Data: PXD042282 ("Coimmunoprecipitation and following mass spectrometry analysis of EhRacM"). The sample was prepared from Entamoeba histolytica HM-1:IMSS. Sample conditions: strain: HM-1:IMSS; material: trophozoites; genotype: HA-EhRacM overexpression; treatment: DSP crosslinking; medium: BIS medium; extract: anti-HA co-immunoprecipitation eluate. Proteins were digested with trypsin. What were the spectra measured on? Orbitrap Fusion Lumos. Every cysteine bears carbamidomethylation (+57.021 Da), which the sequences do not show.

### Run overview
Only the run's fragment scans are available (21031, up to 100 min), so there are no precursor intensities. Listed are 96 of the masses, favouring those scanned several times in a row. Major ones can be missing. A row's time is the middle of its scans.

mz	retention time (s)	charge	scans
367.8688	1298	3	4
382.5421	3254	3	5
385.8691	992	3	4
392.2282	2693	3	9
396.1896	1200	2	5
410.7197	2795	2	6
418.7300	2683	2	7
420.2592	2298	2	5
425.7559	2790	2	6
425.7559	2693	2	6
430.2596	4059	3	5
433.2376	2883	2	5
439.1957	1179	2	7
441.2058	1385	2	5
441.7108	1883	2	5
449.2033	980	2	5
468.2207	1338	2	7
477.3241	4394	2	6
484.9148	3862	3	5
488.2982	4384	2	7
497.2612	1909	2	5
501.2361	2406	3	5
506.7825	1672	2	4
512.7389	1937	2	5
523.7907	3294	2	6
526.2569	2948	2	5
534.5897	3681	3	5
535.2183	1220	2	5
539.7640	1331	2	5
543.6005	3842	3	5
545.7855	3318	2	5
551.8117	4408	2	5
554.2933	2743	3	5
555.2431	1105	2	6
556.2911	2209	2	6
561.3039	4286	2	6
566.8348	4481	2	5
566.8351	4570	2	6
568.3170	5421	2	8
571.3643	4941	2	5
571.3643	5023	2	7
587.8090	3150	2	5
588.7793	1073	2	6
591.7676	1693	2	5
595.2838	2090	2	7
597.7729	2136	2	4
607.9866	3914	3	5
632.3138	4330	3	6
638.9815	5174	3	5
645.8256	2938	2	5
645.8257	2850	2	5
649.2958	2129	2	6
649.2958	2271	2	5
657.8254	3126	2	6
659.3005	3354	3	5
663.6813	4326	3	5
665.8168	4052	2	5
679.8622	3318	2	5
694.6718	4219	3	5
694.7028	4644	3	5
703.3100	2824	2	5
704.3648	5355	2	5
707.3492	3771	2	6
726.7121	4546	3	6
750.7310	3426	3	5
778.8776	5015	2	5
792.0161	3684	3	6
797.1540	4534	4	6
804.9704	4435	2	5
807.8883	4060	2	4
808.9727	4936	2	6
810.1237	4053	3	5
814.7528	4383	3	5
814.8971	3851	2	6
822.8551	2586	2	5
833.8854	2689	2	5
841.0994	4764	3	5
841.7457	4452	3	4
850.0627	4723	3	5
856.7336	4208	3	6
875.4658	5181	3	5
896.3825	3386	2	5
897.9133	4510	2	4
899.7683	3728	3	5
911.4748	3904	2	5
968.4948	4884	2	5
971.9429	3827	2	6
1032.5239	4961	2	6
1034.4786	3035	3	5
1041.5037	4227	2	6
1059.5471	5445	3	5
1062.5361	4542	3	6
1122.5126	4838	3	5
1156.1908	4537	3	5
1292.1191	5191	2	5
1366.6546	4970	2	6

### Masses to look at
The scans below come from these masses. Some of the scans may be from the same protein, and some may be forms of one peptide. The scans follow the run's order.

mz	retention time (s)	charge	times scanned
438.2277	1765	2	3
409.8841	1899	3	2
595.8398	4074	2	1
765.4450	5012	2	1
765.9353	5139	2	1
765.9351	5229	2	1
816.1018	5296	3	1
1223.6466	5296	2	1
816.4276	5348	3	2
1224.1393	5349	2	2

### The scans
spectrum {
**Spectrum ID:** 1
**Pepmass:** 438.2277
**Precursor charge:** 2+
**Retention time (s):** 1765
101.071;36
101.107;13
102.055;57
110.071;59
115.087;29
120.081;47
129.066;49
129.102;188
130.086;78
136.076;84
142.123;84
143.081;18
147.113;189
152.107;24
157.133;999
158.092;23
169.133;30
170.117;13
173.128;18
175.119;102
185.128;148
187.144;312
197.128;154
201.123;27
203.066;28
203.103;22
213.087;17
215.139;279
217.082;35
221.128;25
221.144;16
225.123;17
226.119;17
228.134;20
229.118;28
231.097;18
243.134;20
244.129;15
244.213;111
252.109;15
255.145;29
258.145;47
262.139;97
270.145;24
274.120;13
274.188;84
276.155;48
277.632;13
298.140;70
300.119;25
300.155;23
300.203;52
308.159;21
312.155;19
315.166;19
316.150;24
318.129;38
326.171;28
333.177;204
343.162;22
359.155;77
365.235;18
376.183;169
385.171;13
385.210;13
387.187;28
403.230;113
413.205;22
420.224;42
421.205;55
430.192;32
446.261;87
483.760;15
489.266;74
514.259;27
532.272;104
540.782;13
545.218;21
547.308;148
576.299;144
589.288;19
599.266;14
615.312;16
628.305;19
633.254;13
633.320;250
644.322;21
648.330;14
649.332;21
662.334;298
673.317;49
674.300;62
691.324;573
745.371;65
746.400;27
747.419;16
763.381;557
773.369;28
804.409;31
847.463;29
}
Fragment matches:
| m/z | ion |
|---|---|
| 147.113 | y1 |
| 262.139 | y2 |
| 376.183 | y3 |
| 489.266 | y4 |
| 576.299 | y5 |
| 691.324 | y6 |
| 804.409 | y7 |
| 185.128 | b2 |
| 300.155 | b3 |
| 387.187 | b4 |
| 129.102 | y1-H2O |
| 130.086 | y1-NH3 |
| 244.129 | y2-H2O |
| 359.155 | y3-NH3 |
| 673.317 | y6-H2O |
| 674.300 | y6-NH3 |
| 157.133 | a2 |
| 298.140 | int(IDS-H2O) |
| 315.166 | int(SLN) |
| 316.150 | int(IDS) |
| 343.162 | int(LND) |
| 430.192 | int(DSLN) |
| 101.107 | imm(K) |
Interpretation: AIDSLNDK - 0.99
From: Proteasome regulatory subunit, putative (EHI_182600, C4LV41)

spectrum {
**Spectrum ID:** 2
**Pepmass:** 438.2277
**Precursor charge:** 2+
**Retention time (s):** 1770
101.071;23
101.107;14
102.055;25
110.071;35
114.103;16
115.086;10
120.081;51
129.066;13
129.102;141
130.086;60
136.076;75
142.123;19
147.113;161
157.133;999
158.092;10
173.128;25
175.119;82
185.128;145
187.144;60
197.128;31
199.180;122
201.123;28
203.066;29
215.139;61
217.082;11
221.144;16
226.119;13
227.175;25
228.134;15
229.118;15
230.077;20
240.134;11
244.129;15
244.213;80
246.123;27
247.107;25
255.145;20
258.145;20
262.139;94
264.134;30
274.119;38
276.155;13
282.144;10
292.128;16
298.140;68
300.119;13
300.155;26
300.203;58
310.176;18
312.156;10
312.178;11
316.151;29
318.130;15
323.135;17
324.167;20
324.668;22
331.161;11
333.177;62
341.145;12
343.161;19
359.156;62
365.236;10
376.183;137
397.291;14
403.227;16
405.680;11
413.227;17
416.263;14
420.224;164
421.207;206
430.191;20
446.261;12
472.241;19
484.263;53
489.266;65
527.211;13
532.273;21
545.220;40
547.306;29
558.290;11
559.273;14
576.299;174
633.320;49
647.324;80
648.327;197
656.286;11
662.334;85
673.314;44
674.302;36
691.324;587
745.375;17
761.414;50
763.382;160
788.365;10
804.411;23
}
Same precursor as scan 1 and at about the same time. The peaks in common include that scan's b3, y1, y2, y3, y4, y5, y6 and y7.
Fragment matches:
| m/z | ion |
|---|---|
| 147.113 | y1 |
| 262.139 | y2 |
| 376.183 | y3 |
| 489.266 | y4 |
| 576.299 | y5 |
| 691.324 | y6 |
| 804.411 | y7 |
| 185.128 | b2 |
| 300.155 | b3 |
| 129.102 | y1-H2O |
| 130.086 | y1-NH3 |
| 244.129 | y2-H2O |
| 359.156 | y3-NH3 |
| 472.241 | y4-NH3 |
| 558.290 | y5-H2O |
| 559.273 | y5-NH3 |
| 673.314 | y6-H2O |
| 674.302 | y6-NH3 |
| 282.144 | b3-H2O |
| 157.133 | a2 |
| 173.128 | int(SL-CO) |
| 201.123 | int(SL) |
| 203.066 | int(DS) |
| 228.134 | int(LN) |
| 229.118 | int(ID) |
| 230.077 | int(ND) |
| 298.140 | int(IDS-H2O) |
| 316.151 | int(IDS) |
| 343.161 | int(LND) |
| 430.191 | int(DSLN) |
| 101.107 | imm(K) |
Interpretation: AIDSLNDK - 0.99
From: Proteasome regulatory subunit, putative (EHI_182600, C4LV41)

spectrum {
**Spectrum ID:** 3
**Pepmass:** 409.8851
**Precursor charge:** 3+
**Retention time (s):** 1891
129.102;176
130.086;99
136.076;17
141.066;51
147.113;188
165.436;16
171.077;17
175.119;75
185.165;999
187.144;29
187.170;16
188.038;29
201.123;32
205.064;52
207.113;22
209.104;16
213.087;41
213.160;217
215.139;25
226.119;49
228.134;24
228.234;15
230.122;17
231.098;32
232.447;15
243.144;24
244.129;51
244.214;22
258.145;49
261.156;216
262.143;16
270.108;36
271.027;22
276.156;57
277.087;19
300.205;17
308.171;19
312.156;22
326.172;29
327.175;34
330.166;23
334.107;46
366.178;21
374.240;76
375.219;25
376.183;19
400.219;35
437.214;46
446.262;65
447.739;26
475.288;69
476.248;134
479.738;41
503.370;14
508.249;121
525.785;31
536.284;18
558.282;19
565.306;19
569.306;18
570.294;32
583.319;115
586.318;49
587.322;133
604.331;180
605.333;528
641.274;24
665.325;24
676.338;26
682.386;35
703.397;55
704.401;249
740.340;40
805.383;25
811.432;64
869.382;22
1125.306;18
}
Fragment matches:
| m/z | ion |
|---|---|
| 147.113 | y1 |
| 276.156 | y2 |
| 446.262 | y4 |
| 583.319 | y5 |
| 682.386 | y6 |
| 811.432 | y7 |
| 479.738 | y8 2+ |
| 508.249 | y9 2+ |
| 213.160 | b2 |
| 129.102 | y1-H2O |
| 130.086 | y1-NH3 |
| 258.145 | y2-H2O |
| 565.306 | y5-H2O |
| 447.739 | y8-CH4SO 2+ |
| 476.248 | y9-CH4SO 2+ |
| 185.165 | a2 |
| 308.171 | int(VHA) |
| 334.107 | int(GM[Oxidation]E) |
| 366.178 | int(EVH) |
| 437.214 | int(EVHA) |
Interpretation: LVGM[Oxidation]EVHAVEK - 0.99
From: Proteasome regulatory subunit, putative (EHI_182600, C4LV41)
Likely co-fragmented peptide: LVETLNK, charge 2, m/z 408.74; its peaks: y2 261.156, y3 374.240, y4 475.288, y5 604.331, y6 703.397

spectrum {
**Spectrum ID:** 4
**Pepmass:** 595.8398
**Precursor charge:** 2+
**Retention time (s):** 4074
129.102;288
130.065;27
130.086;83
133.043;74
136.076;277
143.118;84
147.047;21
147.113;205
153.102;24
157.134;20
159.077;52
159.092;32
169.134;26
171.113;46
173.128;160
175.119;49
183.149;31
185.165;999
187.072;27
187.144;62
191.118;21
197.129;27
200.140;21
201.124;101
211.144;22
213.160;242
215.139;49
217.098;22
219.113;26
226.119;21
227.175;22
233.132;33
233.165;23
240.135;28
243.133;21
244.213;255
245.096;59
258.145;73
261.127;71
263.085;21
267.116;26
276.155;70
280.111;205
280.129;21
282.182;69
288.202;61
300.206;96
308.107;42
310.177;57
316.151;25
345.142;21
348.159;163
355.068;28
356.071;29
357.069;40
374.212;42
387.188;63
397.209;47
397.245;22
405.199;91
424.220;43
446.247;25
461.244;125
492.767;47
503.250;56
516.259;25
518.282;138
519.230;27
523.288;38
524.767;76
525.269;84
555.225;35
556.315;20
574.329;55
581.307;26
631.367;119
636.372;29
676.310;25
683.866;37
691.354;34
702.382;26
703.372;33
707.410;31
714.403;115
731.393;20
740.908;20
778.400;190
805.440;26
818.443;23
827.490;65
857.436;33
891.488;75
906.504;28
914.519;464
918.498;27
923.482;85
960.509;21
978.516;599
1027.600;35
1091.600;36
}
Fragment matches:
| m/z | ion |
|---|---|
| 147.113 | y1 |
| 276.155 | y2 |
| 405.199 | y3 |
| 518.282 | y4 |
| 631.367 | y5 |
| 778.400 | y6 |
| 891.488 | y7 |
| 446.247 | y7 2+ |
| 978.516 | y8 |
| 1091.600 | y9 |
| 213.160 | b2 |
| 129.102 | y1-H2O |
| 130.086 | y1-NH3 |
| 258.145 | y2-H2O |
| 387.188 | y3-H2O |
| 714.403 | y6-CH4SO |
| 827.490 | y7-CH4SO |
| 914.519 | y8-CH4SO |
| 960.509 | y8-H2O |
| 1027.600 | y9-CH4SO |
| 282.182 | b3-H2O |
| 185.165 | a2 |
| 348.159 | int(SIM[Oxidation]) |
| 374.212 | int(IM[Oxidation]I) |
| 461.244 | int(ISIM[Oxidation]) |
| 503.250 | int(M[Oxidation]ILE) |
Interpretation: VISIM[Oxidation]ILEEK - 0.99
From: Proteasome regulatory subunit, putative (EHI_182600, C4LV41)

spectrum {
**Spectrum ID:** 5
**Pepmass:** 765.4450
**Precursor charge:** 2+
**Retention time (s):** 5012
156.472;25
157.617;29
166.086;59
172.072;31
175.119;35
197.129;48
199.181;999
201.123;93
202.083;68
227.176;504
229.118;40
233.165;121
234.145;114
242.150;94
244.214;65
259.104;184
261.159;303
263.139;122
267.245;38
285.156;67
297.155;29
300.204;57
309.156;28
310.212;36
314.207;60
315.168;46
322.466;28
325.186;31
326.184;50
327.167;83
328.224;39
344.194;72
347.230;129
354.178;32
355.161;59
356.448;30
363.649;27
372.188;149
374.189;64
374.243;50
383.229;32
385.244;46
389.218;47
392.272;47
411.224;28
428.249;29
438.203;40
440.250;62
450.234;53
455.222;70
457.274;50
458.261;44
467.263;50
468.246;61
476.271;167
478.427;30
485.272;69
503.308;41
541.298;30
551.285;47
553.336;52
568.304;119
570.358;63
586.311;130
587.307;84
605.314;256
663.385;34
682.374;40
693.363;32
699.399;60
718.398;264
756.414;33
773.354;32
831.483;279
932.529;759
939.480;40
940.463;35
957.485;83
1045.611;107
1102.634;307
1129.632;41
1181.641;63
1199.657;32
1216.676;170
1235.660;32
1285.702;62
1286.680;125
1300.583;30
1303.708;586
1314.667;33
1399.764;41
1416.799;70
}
Fragment matches:
| m/z | ion |
|---|---|
| 234.145 | y2 |
| 347.230 | y3 |
| 476.271 | y4 |
| 605.314 | y5 |
| 718.398 | y6 |
| 831.483 | y7 |
| 932.529 | y8 |
| 1045.611 | y9 |
| 1102.634 | y10 |
| 1216.676 | y11 |
| 1303.708 | y12 |
| 1416.799 | y13 |
| 227.176 | b2 |
| 314.207 | b3 |
| 428.249 | b4 |
| 485.272 | b5 |
| 699.399 | b7 |
| 458.261 | y4-H2O |
| 587.307 | y5-H2O |
| 1199.657 | y11-NH3 |
| 1285.702 | y12-H2O |
| 1286.680 | y12-NH3 |
| 1399.764 | y13-NH3 |
| 411.224 | b4-NH3 |
| 467.263 | b5-H2O |
| 468.246 | b5-NH3 |
| 682.374 | b7-NH3 |
| 199.181 | a2 |
| 457.274 | a5 |
| 172.072 | int(NG) |
| 201.123 | int(LS) |
| 202.083 | int(SN) |
| 259.104 | int(SNG) |
| 285.156 | int(NGI) |
| 297.155 | int(LSN-H2O) |
| 310.212 | int(ITL-H2O) |
| 315.168 | int(LSN) |
| 328.224 | int(ITL) |
| 372.188 | int(LSNG) |
| 385.244 | int(GITL) |
Interpretation: ILSNGITLIEELSK - 0.99
From: Proteasome regulatory subunit, putative (EHI_182600, C4LV41)

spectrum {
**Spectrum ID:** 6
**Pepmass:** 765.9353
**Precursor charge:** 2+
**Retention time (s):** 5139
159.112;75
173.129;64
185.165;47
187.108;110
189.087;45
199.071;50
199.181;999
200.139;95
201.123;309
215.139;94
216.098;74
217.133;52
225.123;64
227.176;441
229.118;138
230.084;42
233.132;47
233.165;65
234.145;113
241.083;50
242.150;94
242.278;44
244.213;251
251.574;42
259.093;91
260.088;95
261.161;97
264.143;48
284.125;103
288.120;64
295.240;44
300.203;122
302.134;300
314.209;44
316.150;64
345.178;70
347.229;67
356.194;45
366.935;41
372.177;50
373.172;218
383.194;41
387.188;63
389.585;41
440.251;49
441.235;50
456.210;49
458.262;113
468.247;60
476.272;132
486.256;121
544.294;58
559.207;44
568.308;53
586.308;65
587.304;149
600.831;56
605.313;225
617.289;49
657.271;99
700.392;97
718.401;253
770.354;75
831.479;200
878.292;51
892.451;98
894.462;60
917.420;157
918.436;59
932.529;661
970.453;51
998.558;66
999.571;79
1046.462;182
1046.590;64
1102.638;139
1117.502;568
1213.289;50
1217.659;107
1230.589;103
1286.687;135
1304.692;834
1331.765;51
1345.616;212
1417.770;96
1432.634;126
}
Relative to scan 5, the neutral mass is about 0.98 Da heavier. Shared peaks include that scan's y2, y3, y4, y5, y6, y7, y8 and y10. Moved by the same mass: scan 5's b5 to 486.256, b7 to 700.392, y11 to 1217.659, y12 to 1304.692, y13 to 1417.770.
Fragment matches:
| m/z | ion |
|---|---|
| 234.145 | y2 |
| 347.229 | y3 |
| 476.272 | y4 |
| 605.313 | y5 |
| 718.401 | y6 |
| 831.479 | y7 |
| 932.529 | y8 |
| 1102.638 | y10 |
| 1217.659 | y11 |
| 1304.692 | y12 |
| 1417.770 | y13 |
| 227.176 | b2 |
| 314.209 | b3 |
| 486.256 | b5 |
| 700.392 | b7 |
| 458.262 | y4-H2O |
| 587.304 | y5-H2O |
| 600.831 | y11-NH3 2+ |
| 1286.687 | y12-H2O |
| 468.247 | b5-H2O |
| 199.181 | a2 |
| 173.129 | int(LS-CO) |
| 201.123 | int(LS) |
| 215.139 | int(IT) |
| 241.083 | int(EE-H2O) |
| 259.093 | int(EE) |
| 260.088 | int(SN[Deamidated]G) |
| 316.150 | int(LSN[Deamidated]) |
| 372.177 | int(IEE) |
| 373.172 | int(LSN[Deamidated]G) |
| 387.188 | int(N[Deamidated]GIT) |
Interpretation: ILSN[Deamidated]GITLIEELSK - 0.99
From: Proteasome regulatory subunit, putative (EHI_182600, C4LV41)

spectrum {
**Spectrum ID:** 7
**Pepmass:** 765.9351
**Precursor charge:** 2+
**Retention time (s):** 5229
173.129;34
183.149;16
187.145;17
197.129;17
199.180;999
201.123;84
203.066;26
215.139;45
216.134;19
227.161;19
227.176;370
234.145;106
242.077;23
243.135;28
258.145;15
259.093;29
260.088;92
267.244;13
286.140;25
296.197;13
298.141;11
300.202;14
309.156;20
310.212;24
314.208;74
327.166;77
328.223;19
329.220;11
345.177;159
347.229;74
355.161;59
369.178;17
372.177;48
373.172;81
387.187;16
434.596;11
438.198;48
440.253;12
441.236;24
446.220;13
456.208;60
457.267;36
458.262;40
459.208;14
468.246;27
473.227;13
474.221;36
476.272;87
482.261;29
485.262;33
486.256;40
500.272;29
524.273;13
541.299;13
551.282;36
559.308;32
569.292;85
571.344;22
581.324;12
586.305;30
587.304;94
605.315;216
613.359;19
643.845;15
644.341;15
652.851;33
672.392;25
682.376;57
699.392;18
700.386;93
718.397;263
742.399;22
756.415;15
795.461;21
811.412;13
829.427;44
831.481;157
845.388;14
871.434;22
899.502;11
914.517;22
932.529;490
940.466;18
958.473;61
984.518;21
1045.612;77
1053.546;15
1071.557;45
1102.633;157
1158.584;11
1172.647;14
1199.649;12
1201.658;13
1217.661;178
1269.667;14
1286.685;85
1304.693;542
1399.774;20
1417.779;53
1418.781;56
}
The same precursor as scan 6. The peaks in common include scan 6's y5, y6, y7, y8, y10, y11, y12 and y13.
Fragment matches:
| m/z | ion |
|---|---|
| 234.145 | y2 |
| 347.229 | y3 |
| 476.272 | y4 |
| 605.315 | y5 |
| 718.397 | y6 |
| 831.481 | y7 |
| 932.529 | y8 |
| 1045.612 | y9 |
| 1102.633 | y10 |
| 1217.661 | y11 |
| 1304.693 | y12 |
| 652.851 | y12 2+ |
| 1417.779 | y13 |
| 227.176 | b2 |
| 314.208 | b3 |
| 486.256 | b5 |
| 700.386 | b7 |
| 216.134 | y2-H2O |
| 329.220 | y3-H2O |
| 458.262 | y4-H2O |
| 587.304 | y5-H2O |
| 914.517 | y8-H2O |
| 1199.649 | y11-H2O |
| 1286.685 | y12-H2O |
| 643.845 | y12-H2O 2+ |
| 644.341 | y12-NH3 2+ |
| 1399.774 | y13-H2O |
| 296.197 | b3-H2O |
| 468.246 | b5-H2O |
| 581.324 | b6-H2O |
| 682.376 | b7-H2O |
| 795.461 | b8-H2O |
| 199.180 | a2 |
| 672.392 | a7 |
| 173.129 | int(LS-CO) |
| 187.145 | int(IT-CO) |
| 197.129 | int(IT-H2O) |
| 201.123 | int(LS) |
| 203.066 | int(SN[Deamidated]) |
| 215.139 | int(IT) |
| 242.077 | int(SN[Deamidated]G-H2O) |
| 243.135 | int(IE) |
| 259.093 | int(EE) |
| 260.088 | int(SN[Deamidated]G) |
| 286.140 | int(N[Deamidated]GI) |
| 310.212 | int(ITL-H2O) |
| 328.223 | int(ITL) |
| 372.177 | int(IEE) |
| 373.172 | int(LSN[Deamidated]G) |
| 387.187 | int(N[Deamidated]GIT) |
| 457.267 | int(TLIE) |
| 459.208 | int(EELS) |
| 485.262 | int(LIEE) |
| 1418.781 | y13 isotope |
Interpretation: ILSN[Deamidated]GITLIEELSK - 0.99
From: Proteasome regulatory subunit, putative (EHI_182600, C4LV41)

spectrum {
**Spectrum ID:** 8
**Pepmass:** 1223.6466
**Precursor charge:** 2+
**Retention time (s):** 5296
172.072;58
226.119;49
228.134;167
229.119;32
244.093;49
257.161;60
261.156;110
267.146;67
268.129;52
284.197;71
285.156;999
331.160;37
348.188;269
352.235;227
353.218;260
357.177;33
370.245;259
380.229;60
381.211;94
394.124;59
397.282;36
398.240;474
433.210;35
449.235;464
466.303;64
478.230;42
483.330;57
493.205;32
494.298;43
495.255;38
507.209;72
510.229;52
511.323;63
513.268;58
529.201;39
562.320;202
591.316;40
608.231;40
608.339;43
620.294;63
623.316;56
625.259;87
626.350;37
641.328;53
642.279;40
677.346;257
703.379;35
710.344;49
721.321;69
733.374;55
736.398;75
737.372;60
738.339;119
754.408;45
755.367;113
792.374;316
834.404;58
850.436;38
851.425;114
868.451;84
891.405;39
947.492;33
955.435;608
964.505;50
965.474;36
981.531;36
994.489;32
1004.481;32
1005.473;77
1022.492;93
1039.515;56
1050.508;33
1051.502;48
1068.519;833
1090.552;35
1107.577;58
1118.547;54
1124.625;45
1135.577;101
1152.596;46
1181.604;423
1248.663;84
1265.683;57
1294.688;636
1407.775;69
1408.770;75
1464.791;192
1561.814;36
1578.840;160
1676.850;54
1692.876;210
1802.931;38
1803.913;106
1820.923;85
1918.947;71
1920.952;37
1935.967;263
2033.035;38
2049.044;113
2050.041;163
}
Fragment matches:
| m/z | ion |
|---|---|
| 261.156 | y2 |
| 348.188 | y3 |
| 449.235 | y4 |
| 562.320 | y5 |
| 677.346 | y6 |
| 792.374 | y7 |
| 955.435 | y8 |
| 1068.519 | y9 |
| 1181.604 | y10 |
| 1294.688 | y11 |
| 1407.775 | y12 |
| 1464.791 | y13 |
| 1578.840 | y14 |
| 1692.876 | y15 |
| 1820.923 | y16 |
| 1935.967 | y17 |
| 2049.044 | y18 |
| 228.134 | b2 |
| 285.156 | b3 |
| 398.240 | b4 |
| 511.323 | b5 |
| 626.350 | b6 |
| 754.408 | b7 |
| 868.451 | b8 |
| 1039.515 | b10 |
| 1152.596 | b11 |
| 1265.683 | b12 |
| 331.160 | y3-NH3 |
| 1050.508 | y9-H2O |
| 1051.502 | y9-NH3 |
| 1561.814 | y14-NH3 |
| 1802.931 | y16-H2O |
| 1803.913 | y16-NH3 |
| 1918.947 | y17-NH3 |
| 267.146 | b3-H2O |
| 268.129 | b3-NH3 |
| 380.229 | b4-H2O |
| 381.211 | b4-NH3 |
| 494.298 | b5-NH3 |
| 608.339 | b6-H2O |
| 736.398 | b7-H2O |
| 850.436 | b8-H2O |
| 851.425 | b8-NH3 |
| 965.474 | b9-NH3 |
| 1022.492 | b10-NH3 |
| 1135.577 | b11-NH3 |
| 1248.663 | b12-NH3 |
| 257.161 | a3 |
| 370.245 | a4 |
| 483.330 | a5 |
| 172.072 | int(NG) |
| 229.119 | int(ID) |
| 244.093 | int(DQ) |
| 284.197 | int(GII) |
| 357.177 | int(IDQ) |
| 394.124 | int(YDD) |
| 397.282 | int(GILI) |
| 507.209 | int(LYDD) |
| 1408.770 | y12 isotope |
| 2050.041 | y18 isotope |
Interpretation: INGIIDQNNGILILYDDITSNK - 0.98
From: Proteasome regulatory subunit, putative (EHI_182600, C4LV41)

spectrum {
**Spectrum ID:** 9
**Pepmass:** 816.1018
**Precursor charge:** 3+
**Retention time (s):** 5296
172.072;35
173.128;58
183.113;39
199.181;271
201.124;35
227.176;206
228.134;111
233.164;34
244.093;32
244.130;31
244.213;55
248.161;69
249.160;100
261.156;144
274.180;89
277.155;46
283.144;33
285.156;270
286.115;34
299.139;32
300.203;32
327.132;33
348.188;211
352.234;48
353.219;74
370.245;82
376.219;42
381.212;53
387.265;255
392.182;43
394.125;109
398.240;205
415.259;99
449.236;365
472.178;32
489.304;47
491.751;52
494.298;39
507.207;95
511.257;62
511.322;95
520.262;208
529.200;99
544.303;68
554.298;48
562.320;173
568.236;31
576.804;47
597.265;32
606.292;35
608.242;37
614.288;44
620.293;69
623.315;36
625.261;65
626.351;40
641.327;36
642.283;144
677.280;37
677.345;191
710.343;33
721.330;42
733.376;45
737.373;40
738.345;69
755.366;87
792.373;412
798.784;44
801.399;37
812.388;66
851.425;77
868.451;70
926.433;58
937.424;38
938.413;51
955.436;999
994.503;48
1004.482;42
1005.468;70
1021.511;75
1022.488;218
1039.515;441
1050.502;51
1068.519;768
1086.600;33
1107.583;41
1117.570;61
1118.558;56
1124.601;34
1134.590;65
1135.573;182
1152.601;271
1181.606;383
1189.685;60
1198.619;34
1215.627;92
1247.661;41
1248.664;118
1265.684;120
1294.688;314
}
The same neutral mass as scan 8, in a different charge state and at about the same time. Recurring here: that scan's y4, y5, y6, y7, y8, y9, y10 and y11.
Fragment matches:
| m/z | ion |
|---|---|
| 261.156 | y2 |
| 348.188 | y3 |
| 449.236 | y4 |
| 562.320 | y5 |
| 677.345 | y6 |
| 792.373 | y7 |
| 955.436 | y8 |
| 1068.519 | y9 |
| 1181.606 | y10 |
| 1294.688 | y11 |
| 228.134 | b2 |
| 285.156 | b3 |
| 398.240 | b4 |
| 511.322 | b5 |
| 626.351 | b6 |
| 868.451 | b8 |
| 1039.515 | b10 |
| 1152.601 | b11 |
| 1265.684 | b12 |
| 244.130 | y2-NH3 |
| 937.424 | y8-H2O |
| 938.413 | y8-NH3 |
| 1050.502 | y9-H2O |
| 381.212 | b4-NH3 |
| 494.298 | b5-NH3 |
| 851.425 | b8-NH3 |
| 1021.511 | b10-H2O |
| 1022.488 | b10-NH3 |
| 1134.590 | b11-H2O |
| 1135.573 | b11-NH3 |
| 1248.664 | b12-NH3 |
| 370.245 | a4 |
| 1124.601 | a11 |
| 172.072 | int(NG) |
| 199.181 | int(II-CO) |
| 227.176 | int(II) |
| 244.093 | int(DQ) |
| 249.160 | int(LY-CO) |
| 277.155 | int(LY) |
| 286.115 | int(NNG) |
| 392.182 | int(LYD) |
| 394.125 | int(YDD) |
| 472.178 | int(DQNN) |
| 507.207 | int(LYDD) |
Interpretation: INGIIDQNNGILILYDDITSNK - 0.99
From: Proteasome regulatory subunit, putative (EHI_182600, C4LV41)

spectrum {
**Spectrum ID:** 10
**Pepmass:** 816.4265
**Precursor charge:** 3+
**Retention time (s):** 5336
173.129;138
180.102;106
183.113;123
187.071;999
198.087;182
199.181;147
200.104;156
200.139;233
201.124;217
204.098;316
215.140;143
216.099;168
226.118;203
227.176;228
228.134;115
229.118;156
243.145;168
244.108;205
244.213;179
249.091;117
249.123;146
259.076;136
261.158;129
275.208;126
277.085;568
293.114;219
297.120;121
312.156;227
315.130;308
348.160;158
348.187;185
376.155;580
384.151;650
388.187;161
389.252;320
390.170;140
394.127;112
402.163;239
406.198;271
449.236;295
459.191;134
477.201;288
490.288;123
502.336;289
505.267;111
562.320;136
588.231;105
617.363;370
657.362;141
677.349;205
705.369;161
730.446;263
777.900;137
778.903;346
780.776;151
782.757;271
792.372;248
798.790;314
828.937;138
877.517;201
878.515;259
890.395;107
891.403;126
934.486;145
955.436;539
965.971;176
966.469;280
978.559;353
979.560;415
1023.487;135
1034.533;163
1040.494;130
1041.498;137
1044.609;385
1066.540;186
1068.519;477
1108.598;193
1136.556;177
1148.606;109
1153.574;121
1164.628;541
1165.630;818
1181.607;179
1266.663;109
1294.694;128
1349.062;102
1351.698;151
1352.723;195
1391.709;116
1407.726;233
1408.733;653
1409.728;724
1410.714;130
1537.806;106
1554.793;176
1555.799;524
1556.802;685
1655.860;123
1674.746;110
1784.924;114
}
Against scan 9, the neutral mass is about 0.97 Da heavier. The peaks in common include scan 9's y4, y5, y6, y7, y8, y9, y10 and y11. Moved by the same mass: that scan's b10 to 1040.494, b11 to 1153.574, b12 to 1266.663.
Fragment matches:
| m/z | ion |
|---|---|
| 261.158 | y2 |
| 348.187 | y3 |
| 449.236 | y4 |
| 562.320 | y5 |
| 677.349 | y6 |
| 792.372 | y7 |
| 955.436 | y8 |
| 1068.519 | y9 |
| 1181.607 | y10 |
| 1294.694 | y11 |
| 229.118 | b2 |
| 1040.494 | b10 |
| 1153.574 | b11 |
| 1266.663 | b12 |
| 243.145 | y2-H2O |
| 1023.487 | b10-NH3 |
| 1136.556 | b11-NH3 |
| 201.124 | a2 |
| 1041.498 | b10 isotope |
Interpretation: IN[Deamidated]GIIDQNNGILILYDDITSNK - 0.65; INGIIDQNN[Deamidated]GILILYDDITSNK - 0.25; INGIIDQN[Deamidated]NGILILYDDITSNK - 0.05
From: Proteasome regulatory subunit, putative (EHI_182600, C4LV41)

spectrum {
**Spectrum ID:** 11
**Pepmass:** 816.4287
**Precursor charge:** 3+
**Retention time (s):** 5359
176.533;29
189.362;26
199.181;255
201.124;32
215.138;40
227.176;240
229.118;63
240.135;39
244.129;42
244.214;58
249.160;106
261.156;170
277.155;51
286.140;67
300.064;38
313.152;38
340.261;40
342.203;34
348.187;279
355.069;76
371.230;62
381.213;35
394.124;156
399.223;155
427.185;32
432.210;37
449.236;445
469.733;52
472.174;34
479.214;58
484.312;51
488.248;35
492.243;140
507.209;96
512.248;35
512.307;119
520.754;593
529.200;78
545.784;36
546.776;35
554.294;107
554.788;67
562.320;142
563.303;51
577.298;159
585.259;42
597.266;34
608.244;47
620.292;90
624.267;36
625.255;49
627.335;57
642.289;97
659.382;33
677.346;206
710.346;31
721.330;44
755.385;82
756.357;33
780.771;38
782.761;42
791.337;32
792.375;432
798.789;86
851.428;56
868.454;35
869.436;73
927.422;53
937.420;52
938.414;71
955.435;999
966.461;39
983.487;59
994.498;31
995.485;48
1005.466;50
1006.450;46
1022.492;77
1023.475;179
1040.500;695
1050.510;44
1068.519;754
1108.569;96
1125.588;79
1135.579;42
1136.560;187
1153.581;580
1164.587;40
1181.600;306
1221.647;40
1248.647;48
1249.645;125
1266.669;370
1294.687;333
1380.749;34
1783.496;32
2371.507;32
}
Compared with scan 9, the neutral mass is about 0.98 Da heavier. The peaks in common include that scan's y4, y5, y6, y7, y8, y9, y10 and y11. Shifted by that mass: that scan's b2 to 229.118, b3 to 286.140, b4 to 399.223, b5 to 512.307, b6 to 627.335.
Fragment matches:
| m/z | ion |
|---|---|
| 261.156 | y2 |
| 348.187 | y3 |
| 449.236 | y4 |
| 562.320 | y5 |
| 677.346 | y6 |
| 792.375 | y7 |
| 955.435 | y8 |
| 1068.519 | y9 |
| 1181.600 | y10 |
| 1294.687 | y11 |
| 229.118 | b2 |
| 286.140 | b3 |
| 399.223 | b4 |
| 512.307 | b5 |
| 627.335 | b6 |
| 755.385 | b7 |
| 869.436 | b8 |
| 983.487 | b9 |
| 1040.500 | b10 |
| 1153.581 | b11 |
| 1266.669 | b12 |
| 244.129 | y2-NH3 |
| 432.210 | y4-NH3 |
| 937.420 | y8-H2O |
| 938.414 | y8-NH3 |
| 1050.510 | y9-H2O |
| 1164.587 | y10-NH3 |
| 381.213 | b4-H2O |
| 851.428 | b8-H2O |
| 966.461 | b9-NH3 |
| 1022.492 | b10-H2O |
| 1023.475 | b10-NH3 |
| 1135.579 | b11-H2O |
| 1136.560 | b11-NH3 |
| 1248.647 | b12-H2O |
| 1249.645 | b12-NH3 |
| 201.124 | a2 |
| 371.230 | a4 |
| 484.312 | a5 |
| 1125.588 | a11 |
| 199.181 | int(II-CO) |
| 215.138 | int(IT) |
| 227.176 | int(II) |
| 249.160 | int(LY-CO) |
| 277.155 | int(LY) |
| 340.261 | int(ILI) |
| 342.203 | int(IID) |
| 394.124 | int(YDD) |
| 507.209 | int(LYDD) |
Interpretation: IN[Deamidated]GIIDQNNGILILYDDITSNK - 0.98
From: Proteasome regulatory subunit, putative (EHI_182600, C4LV41)

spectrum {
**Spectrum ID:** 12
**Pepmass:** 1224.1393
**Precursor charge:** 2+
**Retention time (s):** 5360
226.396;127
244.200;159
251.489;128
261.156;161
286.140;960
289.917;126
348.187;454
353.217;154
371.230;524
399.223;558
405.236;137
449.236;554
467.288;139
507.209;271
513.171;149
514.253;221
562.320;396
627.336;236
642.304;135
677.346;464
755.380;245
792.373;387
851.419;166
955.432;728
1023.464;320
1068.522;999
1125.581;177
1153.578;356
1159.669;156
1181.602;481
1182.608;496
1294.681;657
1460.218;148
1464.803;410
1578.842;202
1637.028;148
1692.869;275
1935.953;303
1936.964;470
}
Same neutral mass as scan 11, at another charge and at about the same time. The peaks in common include that scan's y4, y5, y6, y7, y8, y9, y10 and y11.
Fragment matches:
| m/z | ion |
|---|---|
| 261.156 | y2 |
| 348.187 | y3 |
| 449.236 | y4 |
| 562.320 | y5 |
| 677.346 | y6 |
| 792.373 | y7 |
| 955.432 | y8 |
| 1068.522 | y9 |
| 1181.602 | y10 |
| 1294.681 | y11 |
| 1464.803 | y13 |
| 1578.842 | y14 |
| 1692.869 | y15 |
| 1935.953 | y17 |
| 286.140 | b3 |
| 399.223 | b4 |
| 627.336 | b6 |
| 755.380 | b7 |
| 1153.578 | b11 |
| 851.419 | b8-H2O |
| 1023.464 | b10-NH3 |
| 371.230 | a4 |
| 1125.581 | a11 |
| 507.209 | int(LYDD) |
| 1182.608 | y10 isotope |
| 1936.964 | y17 isotope |
Interpretation: IN[Deamidated]GIIDQNNGILILYDDITSNK - 0.95
From: Proteasome regulatory subunit, putative (EHI_182600, C4LV41)

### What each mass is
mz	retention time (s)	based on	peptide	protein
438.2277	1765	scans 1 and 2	AIDSLNDK	Proteasome regulatory subunit, putative (C4LV41)
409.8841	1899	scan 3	LVGM[Oxidation]EVHAVEK	Proteasome regulatory subunit, putative (C4LV41)
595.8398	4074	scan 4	VISIM[Oxidation]ILEEK	Proteasome regulatory subunit, putative (C4LV41)
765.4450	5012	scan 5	ILSNGITLIEELSK	Proteasome regulatory subunit, putative (C4LV41)
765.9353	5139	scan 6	ILSN[Deamidated]GITLIEELSK	Proteasome regulatory subunit, putative (C4LV41)
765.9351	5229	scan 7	ILSN[Deamidated]GITLIEELSK	Proteasome regulatory subunit, putative (C4LV41)
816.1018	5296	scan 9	INGIIDQNNGILILYDDITSNK	Proteasome regulatory subunit, putative (C4LV41)
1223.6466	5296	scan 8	INGIIDQNNGILILYDDITSNK	Proteasome regulatory subunit, putative (C4LV41)
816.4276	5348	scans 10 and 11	IN[Deamidated]GIIDQNNGILILYDDITSNK	Proteasome regulatory subunit, putative (C4LV41)
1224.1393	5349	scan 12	IN[Deamidated]GIIDQNNGILILYDDITSNK	Proteasome regulatory subunit, putative (C4LV41)

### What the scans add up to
- Scans 1, 2, 3, 4, 5, 6, 7, 8, 9, 10, 11 and 12: 5 peptides of Proteasome regulatory subunit, putative (EHI_182600, C4LV41). These scans cover residues 307-371 of its 385 residues.